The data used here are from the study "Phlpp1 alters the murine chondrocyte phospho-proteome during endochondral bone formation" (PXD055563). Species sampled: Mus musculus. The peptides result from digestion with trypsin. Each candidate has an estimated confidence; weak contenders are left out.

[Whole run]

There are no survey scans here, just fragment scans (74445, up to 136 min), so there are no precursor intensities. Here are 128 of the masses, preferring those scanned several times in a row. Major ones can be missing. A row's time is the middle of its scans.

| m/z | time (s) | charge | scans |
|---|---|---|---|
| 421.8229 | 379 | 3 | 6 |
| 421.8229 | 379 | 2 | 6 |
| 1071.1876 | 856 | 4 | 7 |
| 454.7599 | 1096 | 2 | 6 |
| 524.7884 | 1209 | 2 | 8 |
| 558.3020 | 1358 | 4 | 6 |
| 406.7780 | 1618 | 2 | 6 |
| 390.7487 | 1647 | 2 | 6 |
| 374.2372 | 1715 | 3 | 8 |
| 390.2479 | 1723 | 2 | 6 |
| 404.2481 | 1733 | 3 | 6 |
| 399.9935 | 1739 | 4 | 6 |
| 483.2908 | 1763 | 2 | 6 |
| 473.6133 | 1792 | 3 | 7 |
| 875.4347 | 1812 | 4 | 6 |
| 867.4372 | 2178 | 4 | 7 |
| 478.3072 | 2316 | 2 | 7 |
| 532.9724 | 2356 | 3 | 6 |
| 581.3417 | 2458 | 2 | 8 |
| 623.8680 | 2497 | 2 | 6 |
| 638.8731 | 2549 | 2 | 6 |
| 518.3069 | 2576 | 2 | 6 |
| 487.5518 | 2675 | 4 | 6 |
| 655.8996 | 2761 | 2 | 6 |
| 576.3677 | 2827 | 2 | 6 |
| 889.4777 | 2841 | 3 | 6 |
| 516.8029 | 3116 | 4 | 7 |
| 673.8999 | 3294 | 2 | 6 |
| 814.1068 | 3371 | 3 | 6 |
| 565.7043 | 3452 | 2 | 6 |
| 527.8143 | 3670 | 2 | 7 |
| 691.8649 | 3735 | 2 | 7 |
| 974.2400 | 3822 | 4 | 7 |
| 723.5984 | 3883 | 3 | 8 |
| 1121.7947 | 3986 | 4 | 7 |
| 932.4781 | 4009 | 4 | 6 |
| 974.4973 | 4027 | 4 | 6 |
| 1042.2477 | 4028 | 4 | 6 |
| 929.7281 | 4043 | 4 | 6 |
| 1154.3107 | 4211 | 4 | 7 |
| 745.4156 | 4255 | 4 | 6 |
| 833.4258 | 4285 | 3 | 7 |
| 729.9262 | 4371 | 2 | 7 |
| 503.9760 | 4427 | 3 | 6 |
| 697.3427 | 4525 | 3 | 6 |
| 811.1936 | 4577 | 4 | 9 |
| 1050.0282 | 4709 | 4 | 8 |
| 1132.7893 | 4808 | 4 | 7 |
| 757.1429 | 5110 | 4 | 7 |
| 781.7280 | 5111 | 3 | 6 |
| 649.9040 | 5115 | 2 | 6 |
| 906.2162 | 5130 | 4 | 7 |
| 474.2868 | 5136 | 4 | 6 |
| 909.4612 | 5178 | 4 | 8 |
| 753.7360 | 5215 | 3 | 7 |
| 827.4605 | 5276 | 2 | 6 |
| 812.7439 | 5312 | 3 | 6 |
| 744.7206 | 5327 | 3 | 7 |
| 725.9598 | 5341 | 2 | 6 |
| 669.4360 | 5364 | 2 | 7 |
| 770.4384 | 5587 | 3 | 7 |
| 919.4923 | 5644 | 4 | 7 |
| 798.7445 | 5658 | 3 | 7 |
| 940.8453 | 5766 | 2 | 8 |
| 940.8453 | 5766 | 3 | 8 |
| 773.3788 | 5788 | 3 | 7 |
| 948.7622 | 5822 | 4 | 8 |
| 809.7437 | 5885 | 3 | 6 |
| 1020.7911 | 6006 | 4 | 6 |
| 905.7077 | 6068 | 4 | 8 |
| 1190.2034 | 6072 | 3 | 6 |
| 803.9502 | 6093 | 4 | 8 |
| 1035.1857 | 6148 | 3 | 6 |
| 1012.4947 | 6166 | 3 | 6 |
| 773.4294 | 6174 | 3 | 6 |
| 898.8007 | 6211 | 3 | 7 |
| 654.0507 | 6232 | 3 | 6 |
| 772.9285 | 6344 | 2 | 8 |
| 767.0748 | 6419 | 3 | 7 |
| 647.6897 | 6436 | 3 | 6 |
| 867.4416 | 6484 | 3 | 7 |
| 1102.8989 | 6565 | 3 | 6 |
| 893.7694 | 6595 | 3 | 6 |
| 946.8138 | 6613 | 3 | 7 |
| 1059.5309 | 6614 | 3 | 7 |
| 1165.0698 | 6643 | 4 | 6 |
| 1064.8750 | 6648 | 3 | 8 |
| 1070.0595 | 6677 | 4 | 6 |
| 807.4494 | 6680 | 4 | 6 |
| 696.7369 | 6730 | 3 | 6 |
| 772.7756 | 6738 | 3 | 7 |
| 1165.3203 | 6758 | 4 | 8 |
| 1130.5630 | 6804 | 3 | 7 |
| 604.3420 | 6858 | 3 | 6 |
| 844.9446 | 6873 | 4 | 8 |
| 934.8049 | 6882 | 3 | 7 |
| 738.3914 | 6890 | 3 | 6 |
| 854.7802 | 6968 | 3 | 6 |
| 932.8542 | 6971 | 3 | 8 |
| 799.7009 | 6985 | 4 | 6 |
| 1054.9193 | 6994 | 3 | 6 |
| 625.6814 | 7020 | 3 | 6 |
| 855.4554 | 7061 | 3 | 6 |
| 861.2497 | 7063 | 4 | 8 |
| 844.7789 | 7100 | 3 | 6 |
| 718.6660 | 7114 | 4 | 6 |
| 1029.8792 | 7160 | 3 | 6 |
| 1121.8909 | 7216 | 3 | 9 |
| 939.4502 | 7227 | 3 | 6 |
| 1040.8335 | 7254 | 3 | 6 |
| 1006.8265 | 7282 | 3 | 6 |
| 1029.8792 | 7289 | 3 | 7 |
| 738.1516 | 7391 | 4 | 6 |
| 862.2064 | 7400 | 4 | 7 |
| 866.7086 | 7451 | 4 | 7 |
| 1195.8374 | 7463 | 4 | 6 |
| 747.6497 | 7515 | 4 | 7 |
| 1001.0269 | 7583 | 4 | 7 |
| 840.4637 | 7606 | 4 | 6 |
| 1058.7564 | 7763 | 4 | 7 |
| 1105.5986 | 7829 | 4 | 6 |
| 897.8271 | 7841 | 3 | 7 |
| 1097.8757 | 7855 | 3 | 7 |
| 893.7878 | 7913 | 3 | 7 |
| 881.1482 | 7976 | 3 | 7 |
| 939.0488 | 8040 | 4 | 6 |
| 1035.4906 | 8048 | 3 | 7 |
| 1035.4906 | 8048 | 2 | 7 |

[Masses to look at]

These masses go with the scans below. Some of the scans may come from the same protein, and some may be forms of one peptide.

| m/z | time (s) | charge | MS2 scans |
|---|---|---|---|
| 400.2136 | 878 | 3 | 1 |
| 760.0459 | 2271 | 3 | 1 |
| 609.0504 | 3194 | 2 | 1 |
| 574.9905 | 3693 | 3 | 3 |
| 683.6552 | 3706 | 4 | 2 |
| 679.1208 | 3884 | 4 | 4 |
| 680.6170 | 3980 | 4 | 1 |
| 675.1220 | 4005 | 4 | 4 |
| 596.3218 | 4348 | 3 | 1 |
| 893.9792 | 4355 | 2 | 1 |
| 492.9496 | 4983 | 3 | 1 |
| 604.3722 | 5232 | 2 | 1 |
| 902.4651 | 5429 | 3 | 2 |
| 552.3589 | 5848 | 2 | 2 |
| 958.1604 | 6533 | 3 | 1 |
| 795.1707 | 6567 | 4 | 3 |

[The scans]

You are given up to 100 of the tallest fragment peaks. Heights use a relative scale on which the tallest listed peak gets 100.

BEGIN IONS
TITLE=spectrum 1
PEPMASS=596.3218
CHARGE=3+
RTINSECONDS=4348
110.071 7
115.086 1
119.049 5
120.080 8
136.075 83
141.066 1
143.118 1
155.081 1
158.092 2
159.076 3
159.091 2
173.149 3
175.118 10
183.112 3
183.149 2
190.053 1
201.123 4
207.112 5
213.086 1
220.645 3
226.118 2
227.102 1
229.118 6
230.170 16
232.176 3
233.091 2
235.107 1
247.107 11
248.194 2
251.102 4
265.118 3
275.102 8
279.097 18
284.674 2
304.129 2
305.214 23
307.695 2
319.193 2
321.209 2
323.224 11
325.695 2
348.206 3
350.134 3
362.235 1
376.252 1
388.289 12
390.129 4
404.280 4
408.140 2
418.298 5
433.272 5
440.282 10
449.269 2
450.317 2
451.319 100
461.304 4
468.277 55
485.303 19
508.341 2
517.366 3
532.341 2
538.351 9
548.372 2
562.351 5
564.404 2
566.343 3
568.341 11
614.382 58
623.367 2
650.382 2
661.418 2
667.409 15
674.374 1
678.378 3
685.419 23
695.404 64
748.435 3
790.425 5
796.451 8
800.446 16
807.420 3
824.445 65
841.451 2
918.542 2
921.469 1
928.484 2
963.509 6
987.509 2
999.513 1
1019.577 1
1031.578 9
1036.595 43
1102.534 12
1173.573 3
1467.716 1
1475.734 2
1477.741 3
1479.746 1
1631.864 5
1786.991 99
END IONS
Assignments:
immonium Y	136.075
internal VE-CO	201.123
internal AY-CO	207.112
internal VE	229.118
internal AY	235.107
internal YD-CO	251.102
internal YD	279.097
intact tag	305.214
y2++	307.695
internal YDA	350.134
internal EYD-H2O	390.129
internal EYD	408.140
a1	440.282
y1	451.319
b1	468.277
a2	568.341
y2	614.382
a3	667.409
b3-NH3	678.378
y3	685.419
b3	695.404
a4	796.451
y4	800.446
b4-NH3	807.420
b4	824.445
y5	963.509
b5	987.509
b6	1102.534
b7	1173.573
First choice: (+304.21)-YQVEYDAYK(+304.21)
Confidence: near certain
Other candidates: none found

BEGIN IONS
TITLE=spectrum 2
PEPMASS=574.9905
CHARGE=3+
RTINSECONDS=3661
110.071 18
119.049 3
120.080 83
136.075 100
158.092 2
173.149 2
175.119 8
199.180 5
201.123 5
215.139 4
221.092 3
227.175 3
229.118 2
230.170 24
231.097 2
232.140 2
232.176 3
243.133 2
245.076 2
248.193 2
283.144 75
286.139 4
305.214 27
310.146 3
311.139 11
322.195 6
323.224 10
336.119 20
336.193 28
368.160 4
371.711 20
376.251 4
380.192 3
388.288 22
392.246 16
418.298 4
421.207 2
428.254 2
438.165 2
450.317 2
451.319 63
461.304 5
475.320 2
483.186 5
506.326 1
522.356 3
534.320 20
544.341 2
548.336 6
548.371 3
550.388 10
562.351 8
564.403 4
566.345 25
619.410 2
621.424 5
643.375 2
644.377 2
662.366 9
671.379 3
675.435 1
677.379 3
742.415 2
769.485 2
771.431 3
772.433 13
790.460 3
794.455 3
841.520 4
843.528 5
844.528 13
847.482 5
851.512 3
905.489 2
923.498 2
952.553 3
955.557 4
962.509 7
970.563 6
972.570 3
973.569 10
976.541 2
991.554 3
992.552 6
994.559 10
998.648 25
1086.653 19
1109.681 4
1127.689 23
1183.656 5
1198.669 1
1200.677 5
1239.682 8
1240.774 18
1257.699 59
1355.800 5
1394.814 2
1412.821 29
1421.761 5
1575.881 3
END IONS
Assignments:
immonium F	120.080
immonium Y	136.075
internal DL-CO	201.123
internal LE-CO	215.139
internal YG	221.092
internal DL	229.118
internal LE	243.133
a2	283.144
internal GDL	286.139
intact tag	305.214
b2	311.139
internal YGD	336.119
b3	368.160
y1	451.319
b4	483.186
internal EK(+304.21)-H2O	544.341
y2-H2O	548.336
internal EK(+304.21)	562.351
y2	566.345
internal LEK(+304.21)	675.435
internal EK(+304.21)D	677.379
internal DLEK(+304.21)	790.460
y3	998.648
y4-H2O	1109.681
y4	1127.689
y5	1240.774
y6	1355.800
y7-H2O	1394.814
y7	1412.821
y8	1575.881
First choice: FYGDLEK(+304.21)DK(+304.21)
Confidence: near certain
Other candidates: none found

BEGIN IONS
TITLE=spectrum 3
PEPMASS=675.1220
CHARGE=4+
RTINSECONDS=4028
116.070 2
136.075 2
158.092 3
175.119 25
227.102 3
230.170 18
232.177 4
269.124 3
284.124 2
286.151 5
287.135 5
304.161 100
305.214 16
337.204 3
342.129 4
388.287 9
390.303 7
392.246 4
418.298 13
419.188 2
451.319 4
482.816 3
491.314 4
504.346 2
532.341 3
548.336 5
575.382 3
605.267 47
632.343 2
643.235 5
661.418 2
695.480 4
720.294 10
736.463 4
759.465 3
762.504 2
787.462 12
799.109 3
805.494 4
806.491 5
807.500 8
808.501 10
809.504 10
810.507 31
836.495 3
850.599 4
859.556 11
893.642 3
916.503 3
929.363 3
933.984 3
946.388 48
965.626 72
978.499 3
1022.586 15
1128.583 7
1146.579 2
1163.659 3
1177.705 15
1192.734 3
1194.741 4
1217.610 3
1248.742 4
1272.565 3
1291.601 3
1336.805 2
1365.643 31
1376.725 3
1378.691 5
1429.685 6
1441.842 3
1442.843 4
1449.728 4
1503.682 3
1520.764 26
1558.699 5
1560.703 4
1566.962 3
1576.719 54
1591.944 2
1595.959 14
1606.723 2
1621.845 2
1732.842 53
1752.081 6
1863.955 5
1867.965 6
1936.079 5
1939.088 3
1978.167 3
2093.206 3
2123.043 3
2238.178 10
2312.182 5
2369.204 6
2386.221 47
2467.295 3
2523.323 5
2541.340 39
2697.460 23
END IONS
Assignments:
y1-NH3	158.092
y1	175.119
internal PE	227.102
internal PDA	284.124
y2-H2O	286.151
y2-NH3	287.135
y2	304.161
intact tag	305.214
internal PED	342.129
a1	390.303
b1	418.298
y3	419.188
internal AK(+304.21)	504.346
internal K(+304.21)D	548.336
internal AAK(+304.21)	575.382
y4	605.267
internal PEDWD	643.235
y5	720.294
internal PDAAK(+304.21)	787.462
b2	850.599
y7-NH3	929.363
y7	946.388
b3	965.626
b5	1177.705
b6	1248.742
y8	1378.691
y9	1449.728
y10	1520.764
y12	1732.842
b8	1752.081
b10	1978.167
b11	2093.206
p	2697.460
First choice: (+304.21)-IK(+304.21)DPDAAK(+304.21)PEDWDER
Confidence: near certain
Other candidates: none found

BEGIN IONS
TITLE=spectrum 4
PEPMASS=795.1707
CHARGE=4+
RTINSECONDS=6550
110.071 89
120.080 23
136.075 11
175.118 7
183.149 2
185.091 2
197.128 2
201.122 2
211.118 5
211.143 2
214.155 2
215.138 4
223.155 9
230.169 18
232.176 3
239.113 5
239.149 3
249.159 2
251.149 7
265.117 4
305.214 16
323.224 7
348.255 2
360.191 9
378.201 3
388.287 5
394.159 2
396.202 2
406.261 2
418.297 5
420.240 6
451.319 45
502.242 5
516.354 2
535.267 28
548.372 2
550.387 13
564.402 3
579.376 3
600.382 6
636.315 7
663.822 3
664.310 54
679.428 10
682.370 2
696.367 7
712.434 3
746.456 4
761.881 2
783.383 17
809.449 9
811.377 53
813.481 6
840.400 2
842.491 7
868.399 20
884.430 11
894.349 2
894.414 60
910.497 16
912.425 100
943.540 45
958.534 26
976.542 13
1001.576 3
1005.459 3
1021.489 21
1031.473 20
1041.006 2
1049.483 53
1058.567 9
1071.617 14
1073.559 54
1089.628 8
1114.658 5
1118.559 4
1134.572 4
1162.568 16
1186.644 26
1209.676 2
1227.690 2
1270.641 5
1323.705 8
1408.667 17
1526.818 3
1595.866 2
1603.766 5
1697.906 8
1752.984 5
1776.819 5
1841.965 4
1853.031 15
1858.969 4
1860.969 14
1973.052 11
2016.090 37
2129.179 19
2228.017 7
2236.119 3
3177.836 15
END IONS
Assignments:
immonium H	110.071
immonium F	120.080
immonium Y	136.075
internal TL-H2O	197.128
internal TH-CO	211.118
internal TL	215.138
internal HL-CO	223.155
internal TH	239.113
internal HL	251.149
internal YT	265.117
intact tag	305.214
internal LYT-H2O	360.191
internal LYT	378.201
internal TYE	394.159
b1	420.240
y1	451.319
b2	535.267
y2	550.387
a3	636.315
b3	664.310
y3	679.428
a4	783.383
b4	811.377
y4	842.491
a5	884.430
b5-H2O	894.414
b5	912.425
y5	943.540
a6	1021.489
b6-H2O	1031.473
b6	1049.483
y6	1058.567
a7	1134.572
b7	1162.568
y8	1270.641
b9-H2O	1408.667
y13	1853.031
y14	2016.090
y15	2129.179
First choice: (+304.21)-DDEFTHLYTLIVRPDN(+0.98)TYEVK(+304.21)
Confidence: near certain
Other candidates: none found

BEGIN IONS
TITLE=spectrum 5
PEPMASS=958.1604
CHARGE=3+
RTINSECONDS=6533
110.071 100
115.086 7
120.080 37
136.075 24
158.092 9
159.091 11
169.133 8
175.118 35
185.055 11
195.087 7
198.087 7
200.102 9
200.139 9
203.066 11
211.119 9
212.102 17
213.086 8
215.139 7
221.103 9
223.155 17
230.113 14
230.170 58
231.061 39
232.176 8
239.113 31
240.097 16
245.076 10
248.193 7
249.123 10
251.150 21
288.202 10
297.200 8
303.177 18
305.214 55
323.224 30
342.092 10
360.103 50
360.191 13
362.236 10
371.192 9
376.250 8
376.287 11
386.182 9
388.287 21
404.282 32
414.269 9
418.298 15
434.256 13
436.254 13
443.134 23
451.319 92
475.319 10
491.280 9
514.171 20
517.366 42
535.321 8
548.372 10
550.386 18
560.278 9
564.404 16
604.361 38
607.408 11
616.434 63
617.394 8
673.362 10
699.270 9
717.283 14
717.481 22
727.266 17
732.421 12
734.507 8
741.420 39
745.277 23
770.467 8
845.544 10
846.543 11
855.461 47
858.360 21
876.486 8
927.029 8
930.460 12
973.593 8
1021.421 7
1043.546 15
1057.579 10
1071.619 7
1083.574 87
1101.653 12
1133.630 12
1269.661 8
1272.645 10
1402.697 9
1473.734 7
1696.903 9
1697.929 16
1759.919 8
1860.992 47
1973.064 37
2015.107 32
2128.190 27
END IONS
Assignments:
immonium H	110.071
immonium F	120.080
immonium Y	136.075
a2	203.066
b2	231.061
intact tag	305.214
b3-H2O	342.092
b3	360.103
internal FTH	386.182
y1	451.319
y2	550.386
a6	717.283
b6-H2O	727.266
b6	745.277
b7	858.360
b8	1021.421
y6	1057.579
y8	1269.661
y14	2015.107
y15	2128.190
First choice: DDEFTHLYTLIVRPDNTYEVK(+304.21)
Confidence: very likely
Other candidates: none found

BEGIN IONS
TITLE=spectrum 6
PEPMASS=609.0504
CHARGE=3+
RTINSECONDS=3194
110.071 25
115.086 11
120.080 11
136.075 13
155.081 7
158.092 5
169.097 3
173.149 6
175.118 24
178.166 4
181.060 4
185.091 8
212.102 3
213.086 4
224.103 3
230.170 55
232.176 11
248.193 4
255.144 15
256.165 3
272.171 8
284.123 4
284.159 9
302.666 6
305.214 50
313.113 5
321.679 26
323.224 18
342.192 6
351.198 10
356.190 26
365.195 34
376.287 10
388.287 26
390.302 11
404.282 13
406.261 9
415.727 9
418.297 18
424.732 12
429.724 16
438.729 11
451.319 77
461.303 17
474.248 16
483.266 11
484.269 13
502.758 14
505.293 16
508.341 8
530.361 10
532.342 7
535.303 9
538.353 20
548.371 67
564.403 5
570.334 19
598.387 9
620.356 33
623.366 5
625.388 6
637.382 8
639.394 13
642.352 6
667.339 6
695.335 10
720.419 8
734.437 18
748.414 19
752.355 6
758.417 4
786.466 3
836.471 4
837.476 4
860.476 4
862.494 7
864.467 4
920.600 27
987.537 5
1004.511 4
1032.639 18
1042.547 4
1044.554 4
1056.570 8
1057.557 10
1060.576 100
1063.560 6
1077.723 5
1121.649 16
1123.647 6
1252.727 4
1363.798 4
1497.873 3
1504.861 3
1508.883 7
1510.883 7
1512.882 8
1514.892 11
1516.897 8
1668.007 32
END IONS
Assignments:
intact tag	305.214
a1	390.302
b1	418.297
y1	451.319
y2-H2O	530.361
y2	548.371
b3	620.356
a4	720.419
b4	748.414
y4	1077.723
First choice: (+304.21)-LSDQPK(+304.21)PK(+304.21)
Confidence: very likely
Other candidates: none found

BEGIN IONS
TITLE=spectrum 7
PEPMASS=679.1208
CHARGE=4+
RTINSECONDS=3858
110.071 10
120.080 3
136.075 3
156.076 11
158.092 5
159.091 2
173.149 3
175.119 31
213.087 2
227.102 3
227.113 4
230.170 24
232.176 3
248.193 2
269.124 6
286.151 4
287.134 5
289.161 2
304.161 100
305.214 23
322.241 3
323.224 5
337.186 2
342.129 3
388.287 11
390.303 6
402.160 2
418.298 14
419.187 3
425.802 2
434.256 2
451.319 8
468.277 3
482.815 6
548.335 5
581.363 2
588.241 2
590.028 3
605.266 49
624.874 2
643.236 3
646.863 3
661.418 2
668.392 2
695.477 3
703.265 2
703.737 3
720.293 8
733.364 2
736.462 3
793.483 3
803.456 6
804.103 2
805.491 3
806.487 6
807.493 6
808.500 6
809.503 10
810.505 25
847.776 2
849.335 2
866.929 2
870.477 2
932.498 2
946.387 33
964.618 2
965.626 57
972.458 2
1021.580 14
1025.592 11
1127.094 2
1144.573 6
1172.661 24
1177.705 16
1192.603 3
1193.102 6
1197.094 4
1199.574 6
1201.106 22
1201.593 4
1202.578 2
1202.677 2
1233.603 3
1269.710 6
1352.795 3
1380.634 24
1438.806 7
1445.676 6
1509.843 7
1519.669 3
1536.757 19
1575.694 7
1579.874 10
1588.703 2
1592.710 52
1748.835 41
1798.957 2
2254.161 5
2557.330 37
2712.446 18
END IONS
Assignments: no ion series assigned
First choice: none found

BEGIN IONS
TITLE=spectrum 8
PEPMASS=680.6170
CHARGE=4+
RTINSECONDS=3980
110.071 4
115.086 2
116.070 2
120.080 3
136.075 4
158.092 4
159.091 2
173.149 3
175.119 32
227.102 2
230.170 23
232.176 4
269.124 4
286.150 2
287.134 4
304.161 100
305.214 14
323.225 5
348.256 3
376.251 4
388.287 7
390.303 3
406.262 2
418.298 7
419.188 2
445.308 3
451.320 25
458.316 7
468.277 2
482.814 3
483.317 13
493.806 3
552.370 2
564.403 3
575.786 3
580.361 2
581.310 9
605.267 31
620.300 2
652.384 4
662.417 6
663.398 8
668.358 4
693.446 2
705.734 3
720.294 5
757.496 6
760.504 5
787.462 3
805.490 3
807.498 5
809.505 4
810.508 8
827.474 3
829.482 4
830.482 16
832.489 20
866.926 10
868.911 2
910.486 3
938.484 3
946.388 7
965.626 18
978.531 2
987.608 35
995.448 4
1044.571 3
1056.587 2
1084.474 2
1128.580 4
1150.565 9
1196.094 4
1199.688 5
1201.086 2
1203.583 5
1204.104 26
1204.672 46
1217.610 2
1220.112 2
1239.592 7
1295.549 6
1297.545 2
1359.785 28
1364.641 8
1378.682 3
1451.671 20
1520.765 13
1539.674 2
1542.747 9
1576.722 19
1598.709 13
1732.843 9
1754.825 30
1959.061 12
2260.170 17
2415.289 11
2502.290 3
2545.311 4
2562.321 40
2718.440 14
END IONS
Relative to scan 3, this peptide measures about 21.98 Da heavier. Recurring here: that scan's y2, y3, y4, y5, y7, y8, y10 and y12. Shifted by that mass: scan 3's b3 to 987.608, b5 to 1199.688.
Assignments:
y1-NH3	158.092
immonium W	159.091
y1	175.119
y2-H2O	286.150
y2-NH3	287.134
y2	304.161
intact tag	305.214
a1	390.303
b1	418.298
y3	419.188
y4	605.267
b11+++	705.734
y5	720.294
internal PDAAK(+304.21)	787.462
y12++	866.926
y7	946.388
b3	987.608
b5	1199.688
y8	1378.682
y10	1520.765
y12	1732.843
First choice: (+304.21)-IK(+304.21)DPDAAK(+304.21)PEDWDER with a sodium ion in place of a proton (+21.982 Da); the site is not settled
Confidence: very likely
Other candidates: none found

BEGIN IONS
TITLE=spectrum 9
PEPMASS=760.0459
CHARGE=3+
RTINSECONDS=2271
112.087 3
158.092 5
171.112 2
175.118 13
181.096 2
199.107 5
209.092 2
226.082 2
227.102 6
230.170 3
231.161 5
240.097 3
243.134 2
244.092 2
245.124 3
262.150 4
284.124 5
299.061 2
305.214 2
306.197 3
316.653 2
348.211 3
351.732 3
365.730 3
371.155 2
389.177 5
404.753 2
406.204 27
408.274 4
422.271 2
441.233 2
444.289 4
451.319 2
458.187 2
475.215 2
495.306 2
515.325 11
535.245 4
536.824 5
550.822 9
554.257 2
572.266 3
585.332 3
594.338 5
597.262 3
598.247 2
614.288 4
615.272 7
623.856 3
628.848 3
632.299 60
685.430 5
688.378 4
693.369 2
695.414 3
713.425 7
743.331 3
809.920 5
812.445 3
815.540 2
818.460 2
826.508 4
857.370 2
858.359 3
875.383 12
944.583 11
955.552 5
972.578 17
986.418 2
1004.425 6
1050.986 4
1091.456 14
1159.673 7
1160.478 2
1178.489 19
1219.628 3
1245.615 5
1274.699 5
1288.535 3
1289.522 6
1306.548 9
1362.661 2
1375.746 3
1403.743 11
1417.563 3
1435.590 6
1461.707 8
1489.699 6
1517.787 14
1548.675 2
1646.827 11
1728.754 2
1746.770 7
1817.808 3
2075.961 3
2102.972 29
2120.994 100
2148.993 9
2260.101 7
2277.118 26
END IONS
Assignments:
immonium R-NH3	112.087
y1-NH3	158.092
internal PT-CO	171.112
y1	175.118
internal PT-H2O	181.096
internal PT	199.107
internal EP-H2O	209.092
internal EN-H2O	226.082
internal EP	227.102
b1++	231.161
internal LE	243.134
internal EN	244.092
y2-NH3	245.124
y2	262.150
internal PEG	284.124
intact tag	305.214
b3-H2O++	306.197
y6++	316.653
b4++	365.730
internal PEGS	371.155
y4-NH3	389.177
y4	406.204
b5++	422.271
internal PTLE	441.233
internal PEGSS	458.187
b2-NH3	515.325
y5	535.245
b7++	550.822
b8-H2O++	585.332
b8++	594.338
y6-H2O	614.288
y6-NH3	615.272
b9-H2O++	628.848
y6	632.299
b10-H2O++	693.369
b4-NH3	713.425
y7-H2O	743.331
b5-NH3	826.508
y8-H2O	857.370
y8-NH3	858.359
y8	875.383
a6	944.583
b6-NH3	955.552
b6	972.578
y9-H2O	986.418
y9	1004.425
y10	1091.456
y11-H2O	1160.478
y11	1178.489
b9	1274.699
y12-H2O	1288.535
y12-NH3	1289.522
y12	1306.548
a10	1375.746
b10	1403.743
y13	1435.590
b11	1517.787
y14	1548.675
b12	1646.827
y16-H2O	1728.754
y16	1746.770
y17	1817.808
First choice: (+304.21)-RAPTLEQSSENEPEGSSR
Confidence: near certain
Other candidates: none found

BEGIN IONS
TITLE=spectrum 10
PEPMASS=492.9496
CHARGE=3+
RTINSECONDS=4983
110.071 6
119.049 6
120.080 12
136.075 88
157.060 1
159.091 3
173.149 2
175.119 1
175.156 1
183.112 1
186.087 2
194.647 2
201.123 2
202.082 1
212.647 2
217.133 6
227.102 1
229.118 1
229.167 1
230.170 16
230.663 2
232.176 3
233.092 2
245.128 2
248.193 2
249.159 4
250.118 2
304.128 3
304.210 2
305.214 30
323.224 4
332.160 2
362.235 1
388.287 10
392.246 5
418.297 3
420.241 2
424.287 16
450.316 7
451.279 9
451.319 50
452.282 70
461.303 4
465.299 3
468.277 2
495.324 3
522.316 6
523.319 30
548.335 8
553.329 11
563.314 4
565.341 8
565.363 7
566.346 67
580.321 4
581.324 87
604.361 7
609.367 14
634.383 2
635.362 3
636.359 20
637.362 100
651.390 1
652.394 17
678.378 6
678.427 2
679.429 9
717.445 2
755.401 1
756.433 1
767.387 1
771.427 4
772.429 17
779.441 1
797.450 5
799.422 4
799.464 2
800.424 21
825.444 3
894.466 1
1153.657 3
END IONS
Assignments:
immonium F	120.080
intact tag	305.214
internal PFS	332.160
a1	424.287
y1	451.319
b1	452.282
y2-NH3	548.335
a2	553.329
b2-H2O	563.314
y2	565.363
b2	581.324
y3-H2O	634.383
y3-NH3	635.362
y3	652.394
b3	678.378
a4	797.450
y4	799.464
b4	825.444
b5-H2O	894.466
First choice: (+304.21)-FEPFSNK(+304.21)
Confidence: near certain
Other candidates: none found

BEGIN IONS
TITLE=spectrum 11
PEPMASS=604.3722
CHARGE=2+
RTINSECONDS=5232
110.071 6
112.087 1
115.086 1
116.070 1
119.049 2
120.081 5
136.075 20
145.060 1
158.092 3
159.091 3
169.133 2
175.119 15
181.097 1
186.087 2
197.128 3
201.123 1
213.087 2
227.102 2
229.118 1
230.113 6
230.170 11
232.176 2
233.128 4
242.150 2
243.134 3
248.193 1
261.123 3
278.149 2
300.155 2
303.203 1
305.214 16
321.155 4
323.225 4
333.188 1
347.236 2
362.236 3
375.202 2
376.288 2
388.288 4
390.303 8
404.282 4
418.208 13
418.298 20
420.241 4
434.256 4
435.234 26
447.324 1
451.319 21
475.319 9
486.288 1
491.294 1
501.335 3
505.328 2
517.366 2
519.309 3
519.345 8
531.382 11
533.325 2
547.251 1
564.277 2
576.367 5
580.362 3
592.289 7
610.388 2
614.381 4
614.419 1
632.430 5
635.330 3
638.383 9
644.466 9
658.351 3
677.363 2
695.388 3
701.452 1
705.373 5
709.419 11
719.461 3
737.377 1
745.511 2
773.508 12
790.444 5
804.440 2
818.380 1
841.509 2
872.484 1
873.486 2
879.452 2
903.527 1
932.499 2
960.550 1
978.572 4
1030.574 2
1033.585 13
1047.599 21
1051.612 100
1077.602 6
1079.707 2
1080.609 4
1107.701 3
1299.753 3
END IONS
Assignments:
immonium R-NH3	112.087
immonium Y	136.075
y1-NH3	158.092
y1	175.119
intact tag	305.214
y2-NH3	321.155
a1	390.303
y3-NH3	418.208
b1	418.298
y3	435.234
b2	531.382
y4-NH3	547.251
y4	564.277
b3	644.466
y5	677.363
a4	745.511
b4	773.508
y6	790.444
First choice: (+304.21)-ILLEPYR
Confidence: very likely
Other candidates: none found

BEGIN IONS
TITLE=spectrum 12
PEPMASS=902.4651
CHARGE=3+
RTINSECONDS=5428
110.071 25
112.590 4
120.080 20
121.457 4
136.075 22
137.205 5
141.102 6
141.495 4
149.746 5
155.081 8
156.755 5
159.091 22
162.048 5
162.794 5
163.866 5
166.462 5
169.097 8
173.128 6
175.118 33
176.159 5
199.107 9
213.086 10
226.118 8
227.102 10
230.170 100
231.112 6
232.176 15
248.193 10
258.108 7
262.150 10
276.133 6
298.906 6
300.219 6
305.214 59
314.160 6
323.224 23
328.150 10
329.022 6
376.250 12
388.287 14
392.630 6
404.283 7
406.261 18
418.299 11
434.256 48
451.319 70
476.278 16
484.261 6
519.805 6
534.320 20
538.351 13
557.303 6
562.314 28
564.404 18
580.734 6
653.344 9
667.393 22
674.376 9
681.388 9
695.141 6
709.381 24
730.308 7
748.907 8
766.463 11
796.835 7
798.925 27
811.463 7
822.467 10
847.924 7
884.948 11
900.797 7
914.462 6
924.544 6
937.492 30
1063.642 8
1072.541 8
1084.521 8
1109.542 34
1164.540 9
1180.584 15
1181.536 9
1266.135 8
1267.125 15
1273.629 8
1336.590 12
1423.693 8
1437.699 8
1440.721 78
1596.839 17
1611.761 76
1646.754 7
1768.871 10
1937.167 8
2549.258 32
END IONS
Assignments:
immonium F	120.080
immonium W	159.091
intact tag	305.214
a1	406.261
b1	434.256
y1	451.319
a2	534.320
y2	538.351
b2	562.314
y3	667.393
a3	681.388
b3	709.381
y4	766.463
y10++	798.925
b4	822.467
y11-NH3++	847.924
y12++	884.948
b5	937.492
y15++	1072.541
b15++	1084.521
b7	1109.542
b8	1180.584
y10	1596.839
First choice: (+304.21)-EQFLDGDAW(+15.99)TNRWVESK(+304.21)
Confidence: long shot
Other candidates: (+304.21)-EQFLDGDAWTNRW(+15.99)VESK(+304.21) [long shot]
The site of the modification is ambiguous.

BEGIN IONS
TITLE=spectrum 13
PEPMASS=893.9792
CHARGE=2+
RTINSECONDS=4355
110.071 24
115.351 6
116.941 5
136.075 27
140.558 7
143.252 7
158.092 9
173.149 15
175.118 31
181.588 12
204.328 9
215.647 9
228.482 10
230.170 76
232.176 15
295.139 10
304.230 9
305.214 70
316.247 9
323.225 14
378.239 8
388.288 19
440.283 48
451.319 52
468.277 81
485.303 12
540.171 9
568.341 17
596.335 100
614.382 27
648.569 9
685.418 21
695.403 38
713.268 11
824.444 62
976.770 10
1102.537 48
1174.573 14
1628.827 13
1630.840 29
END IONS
The same neutral mass as scan 1, in a different charge state and at about the same time. Shared peaks include scan 1's b1, b3, b4, b6, y1, y2 and y3.
Assignments:
immonium Y	136.075
intact tag	305.214
a1	440.283
y1	451.319
b1	468.277
a2	568.341
b2	596.335
y2	614.382
y3	685.418
b3	695.403
b4	824.444
b6	1102.537
First choice: (+304.21)-YQVEYDAYK(+304.21)
Confidence: near certain
Other candidates: none found

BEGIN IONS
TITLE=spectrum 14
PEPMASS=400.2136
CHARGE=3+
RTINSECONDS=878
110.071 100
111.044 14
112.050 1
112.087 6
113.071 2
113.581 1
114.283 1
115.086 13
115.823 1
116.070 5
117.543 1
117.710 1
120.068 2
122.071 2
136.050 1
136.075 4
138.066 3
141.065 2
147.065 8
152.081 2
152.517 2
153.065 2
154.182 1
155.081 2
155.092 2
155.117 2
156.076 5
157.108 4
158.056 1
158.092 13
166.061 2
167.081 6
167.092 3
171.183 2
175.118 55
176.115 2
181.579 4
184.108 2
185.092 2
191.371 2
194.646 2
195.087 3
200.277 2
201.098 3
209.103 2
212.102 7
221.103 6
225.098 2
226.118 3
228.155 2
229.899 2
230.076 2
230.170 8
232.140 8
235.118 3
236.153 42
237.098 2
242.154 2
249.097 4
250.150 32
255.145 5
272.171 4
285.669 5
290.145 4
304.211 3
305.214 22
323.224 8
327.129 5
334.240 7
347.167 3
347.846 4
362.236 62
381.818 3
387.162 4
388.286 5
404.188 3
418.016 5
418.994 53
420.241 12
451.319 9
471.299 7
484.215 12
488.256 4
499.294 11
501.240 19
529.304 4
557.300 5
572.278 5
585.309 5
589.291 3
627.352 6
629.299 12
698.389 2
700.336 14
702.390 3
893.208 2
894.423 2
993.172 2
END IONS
Assignments:
immonium H	110.071
immonium R-NH3	112.087
y1-H2O	157.108
y1-NH3	158.092
y1	175.118
internal PN-CO	184.108
internal HA	209.103
internal PN	212.102
internal GAP	226.118
internal ND	230.076
b2++	250.150
b3++	285.669
y2	290.145
intact tag	305.214
internal PND	327.129
a1	334.240
b1	362.236
y3-NH3	387.162
y3	404.188
a2	471.299
y4-NH3	484.215
b2	499.294
y4	501.240
y5	572.278
b4	627.352
y6	629.299
b5	698.389
y7	700.336
First choice: (+304.21)-GHAGAPNDR
Confidence: near certain
Other candidates: none found

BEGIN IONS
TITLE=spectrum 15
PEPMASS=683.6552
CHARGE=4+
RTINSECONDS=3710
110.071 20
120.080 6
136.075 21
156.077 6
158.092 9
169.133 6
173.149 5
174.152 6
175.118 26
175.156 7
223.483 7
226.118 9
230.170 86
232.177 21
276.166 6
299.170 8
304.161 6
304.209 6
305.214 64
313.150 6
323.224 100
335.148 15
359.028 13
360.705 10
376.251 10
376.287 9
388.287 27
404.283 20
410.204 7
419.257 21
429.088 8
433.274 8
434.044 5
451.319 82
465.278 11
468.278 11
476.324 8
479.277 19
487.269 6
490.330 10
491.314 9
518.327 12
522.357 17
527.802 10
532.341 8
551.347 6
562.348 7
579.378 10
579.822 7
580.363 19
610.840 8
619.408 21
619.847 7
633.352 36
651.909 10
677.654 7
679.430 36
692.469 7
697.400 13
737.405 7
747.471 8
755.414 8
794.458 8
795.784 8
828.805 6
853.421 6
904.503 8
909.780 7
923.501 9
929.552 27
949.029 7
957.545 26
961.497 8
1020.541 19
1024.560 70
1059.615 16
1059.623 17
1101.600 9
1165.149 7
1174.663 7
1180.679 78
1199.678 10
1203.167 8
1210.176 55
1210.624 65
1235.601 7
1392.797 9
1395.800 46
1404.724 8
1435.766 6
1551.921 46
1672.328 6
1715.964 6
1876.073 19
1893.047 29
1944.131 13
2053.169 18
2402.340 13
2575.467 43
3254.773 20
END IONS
Assignments:
intact tag	305.214
b1	419.257
y1	451.319
a2	490.330
b2	518.327
y2-H2O	562.348
y2	580.363
b3	633.352
y3	679.430
y4	794.458
y5	923.501
b5	1180.679
y8	1551.921
b10	2053.169
First choice: (+304.21)-NVDK(+304.21)DPVK(+304.21)EDVEK(+304.21)
Confidence: near certain
Other candidates: none found

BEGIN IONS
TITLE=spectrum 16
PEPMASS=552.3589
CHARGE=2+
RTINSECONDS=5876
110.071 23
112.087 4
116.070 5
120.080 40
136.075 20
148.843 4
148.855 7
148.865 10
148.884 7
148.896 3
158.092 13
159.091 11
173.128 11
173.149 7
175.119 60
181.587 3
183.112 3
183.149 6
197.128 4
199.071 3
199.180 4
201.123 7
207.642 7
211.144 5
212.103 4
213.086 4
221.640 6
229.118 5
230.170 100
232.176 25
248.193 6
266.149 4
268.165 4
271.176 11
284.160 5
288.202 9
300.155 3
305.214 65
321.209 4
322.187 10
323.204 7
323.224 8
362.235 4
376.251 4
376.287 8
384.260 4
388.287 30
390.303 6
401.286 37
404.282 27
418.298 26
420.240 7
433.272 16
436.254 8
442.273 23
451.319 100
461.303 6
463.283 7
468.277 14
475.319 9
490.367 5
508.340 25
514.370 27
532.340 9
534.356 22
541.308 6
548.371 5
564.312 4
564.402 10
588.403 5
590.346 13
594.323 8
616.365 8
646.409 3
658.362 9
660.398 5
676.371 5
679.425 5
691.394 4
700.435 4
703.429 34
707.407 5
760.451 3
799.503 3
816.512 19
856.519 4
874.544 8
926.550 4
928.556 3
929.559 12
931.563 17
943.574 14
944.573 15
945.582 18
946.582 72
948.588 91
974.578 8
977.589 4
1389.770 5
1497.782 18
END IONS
Assignments:
immonium R-NH3	112.087
y1-NH3	158.092
y1	175.119
y2-NH3	271.176
y2	288.202
intact tag	305.214
y3-NH3	384.260
a1	390.303
y3	401.286
b1	418.298
b2	475.319
y4	514.370
b3	590.346
b4	703.429
b5	816.512
First choice: (+304.21)-IGDILLR
Confidence: very likely
Other candidates: none found

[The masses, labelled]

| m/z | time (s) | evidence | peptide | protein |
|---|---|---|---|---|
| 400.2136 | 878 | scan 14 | (+304.21)-GHAGAPNDR | Pepd |
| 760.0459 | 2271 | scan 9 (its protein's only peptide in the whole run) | (+304.21)-RAPTLEQSSENEPEGSSR | Rlim (rests on one peptide) |
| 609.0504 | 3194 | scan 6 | (+304.21)-LSDQPK(+304.21)PK(+304.21) | Farp2 |
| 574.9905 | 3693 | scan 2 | FYGDLEK(+304.21)DK(+304.21) | Calr |
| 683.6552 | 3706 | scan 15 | (+304.21)-NVDK(+304.21)DPVK(+304.21)EDVEK(+304.21) | Smarca2 |
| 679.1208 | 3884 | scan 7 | not assigned | - |
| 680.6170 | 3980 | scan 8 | (+304.21)-IK(+304.21)DPDAAK(+304.21)PEDWDER, carrying a sodium ion in place of a proton (+21.982 Da) at an undetermined site | Calr |
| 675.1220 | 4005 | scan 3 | (+304.21)-IK(+304.21)DPDAAK(+304.21)PEDWDER | Calr |
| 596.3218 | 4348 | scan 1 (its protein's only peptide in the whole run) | (+304.21)-YQVEYDAYK(+304.21) | Tmem11 (rests on one peptide) |
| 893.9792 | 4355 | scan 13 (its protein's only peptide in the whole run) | (+304.21)-YQVEYDAYK(+304.21) | Tmem11 (rests on one peptide) |
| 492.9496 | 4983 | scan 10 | (+304.21)-FEPFSNK(+304.21) | Calr |
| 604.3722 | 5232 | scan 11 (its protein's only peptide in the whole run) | (+304.21)-ILLEPYR | Ggps1 (rests on one peptide) |
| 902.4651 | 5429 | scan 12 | (+304.21)-EQFLDGDAW(+15.99)TNRWVESK(+304.21) (only a guess) | Calr, if the peptide is right |
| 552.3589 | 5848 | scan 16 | (+304.21)-IGDILLR | Farp2 |
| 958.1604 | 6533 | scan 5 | DDEFTHLYTLIVRPDNTYEVK(+304.21) | Calr |
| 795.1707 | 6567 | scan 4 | (+304.21)-DDEFTHLYTLIVRPDN(+0.98)TYEVK(+304.21) | Calr |

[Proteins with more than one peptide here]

- Scans 2, 3, 4, 5, 8 and 10: 4 peptides of Calreticulin (Calr, P14211). These scans cover residues 56-64, 81-87, 165-185 and 208-222 of its 416 residues. Scan 12 may belong here too.
- Scans 6 and 16: 2 peptides of FERM, ARHGEF and pleckstrin domain-containing protein 2 (Farp2, Q91VS8). These scans cover residues 322-329 and 622-628 of its 1065 residues.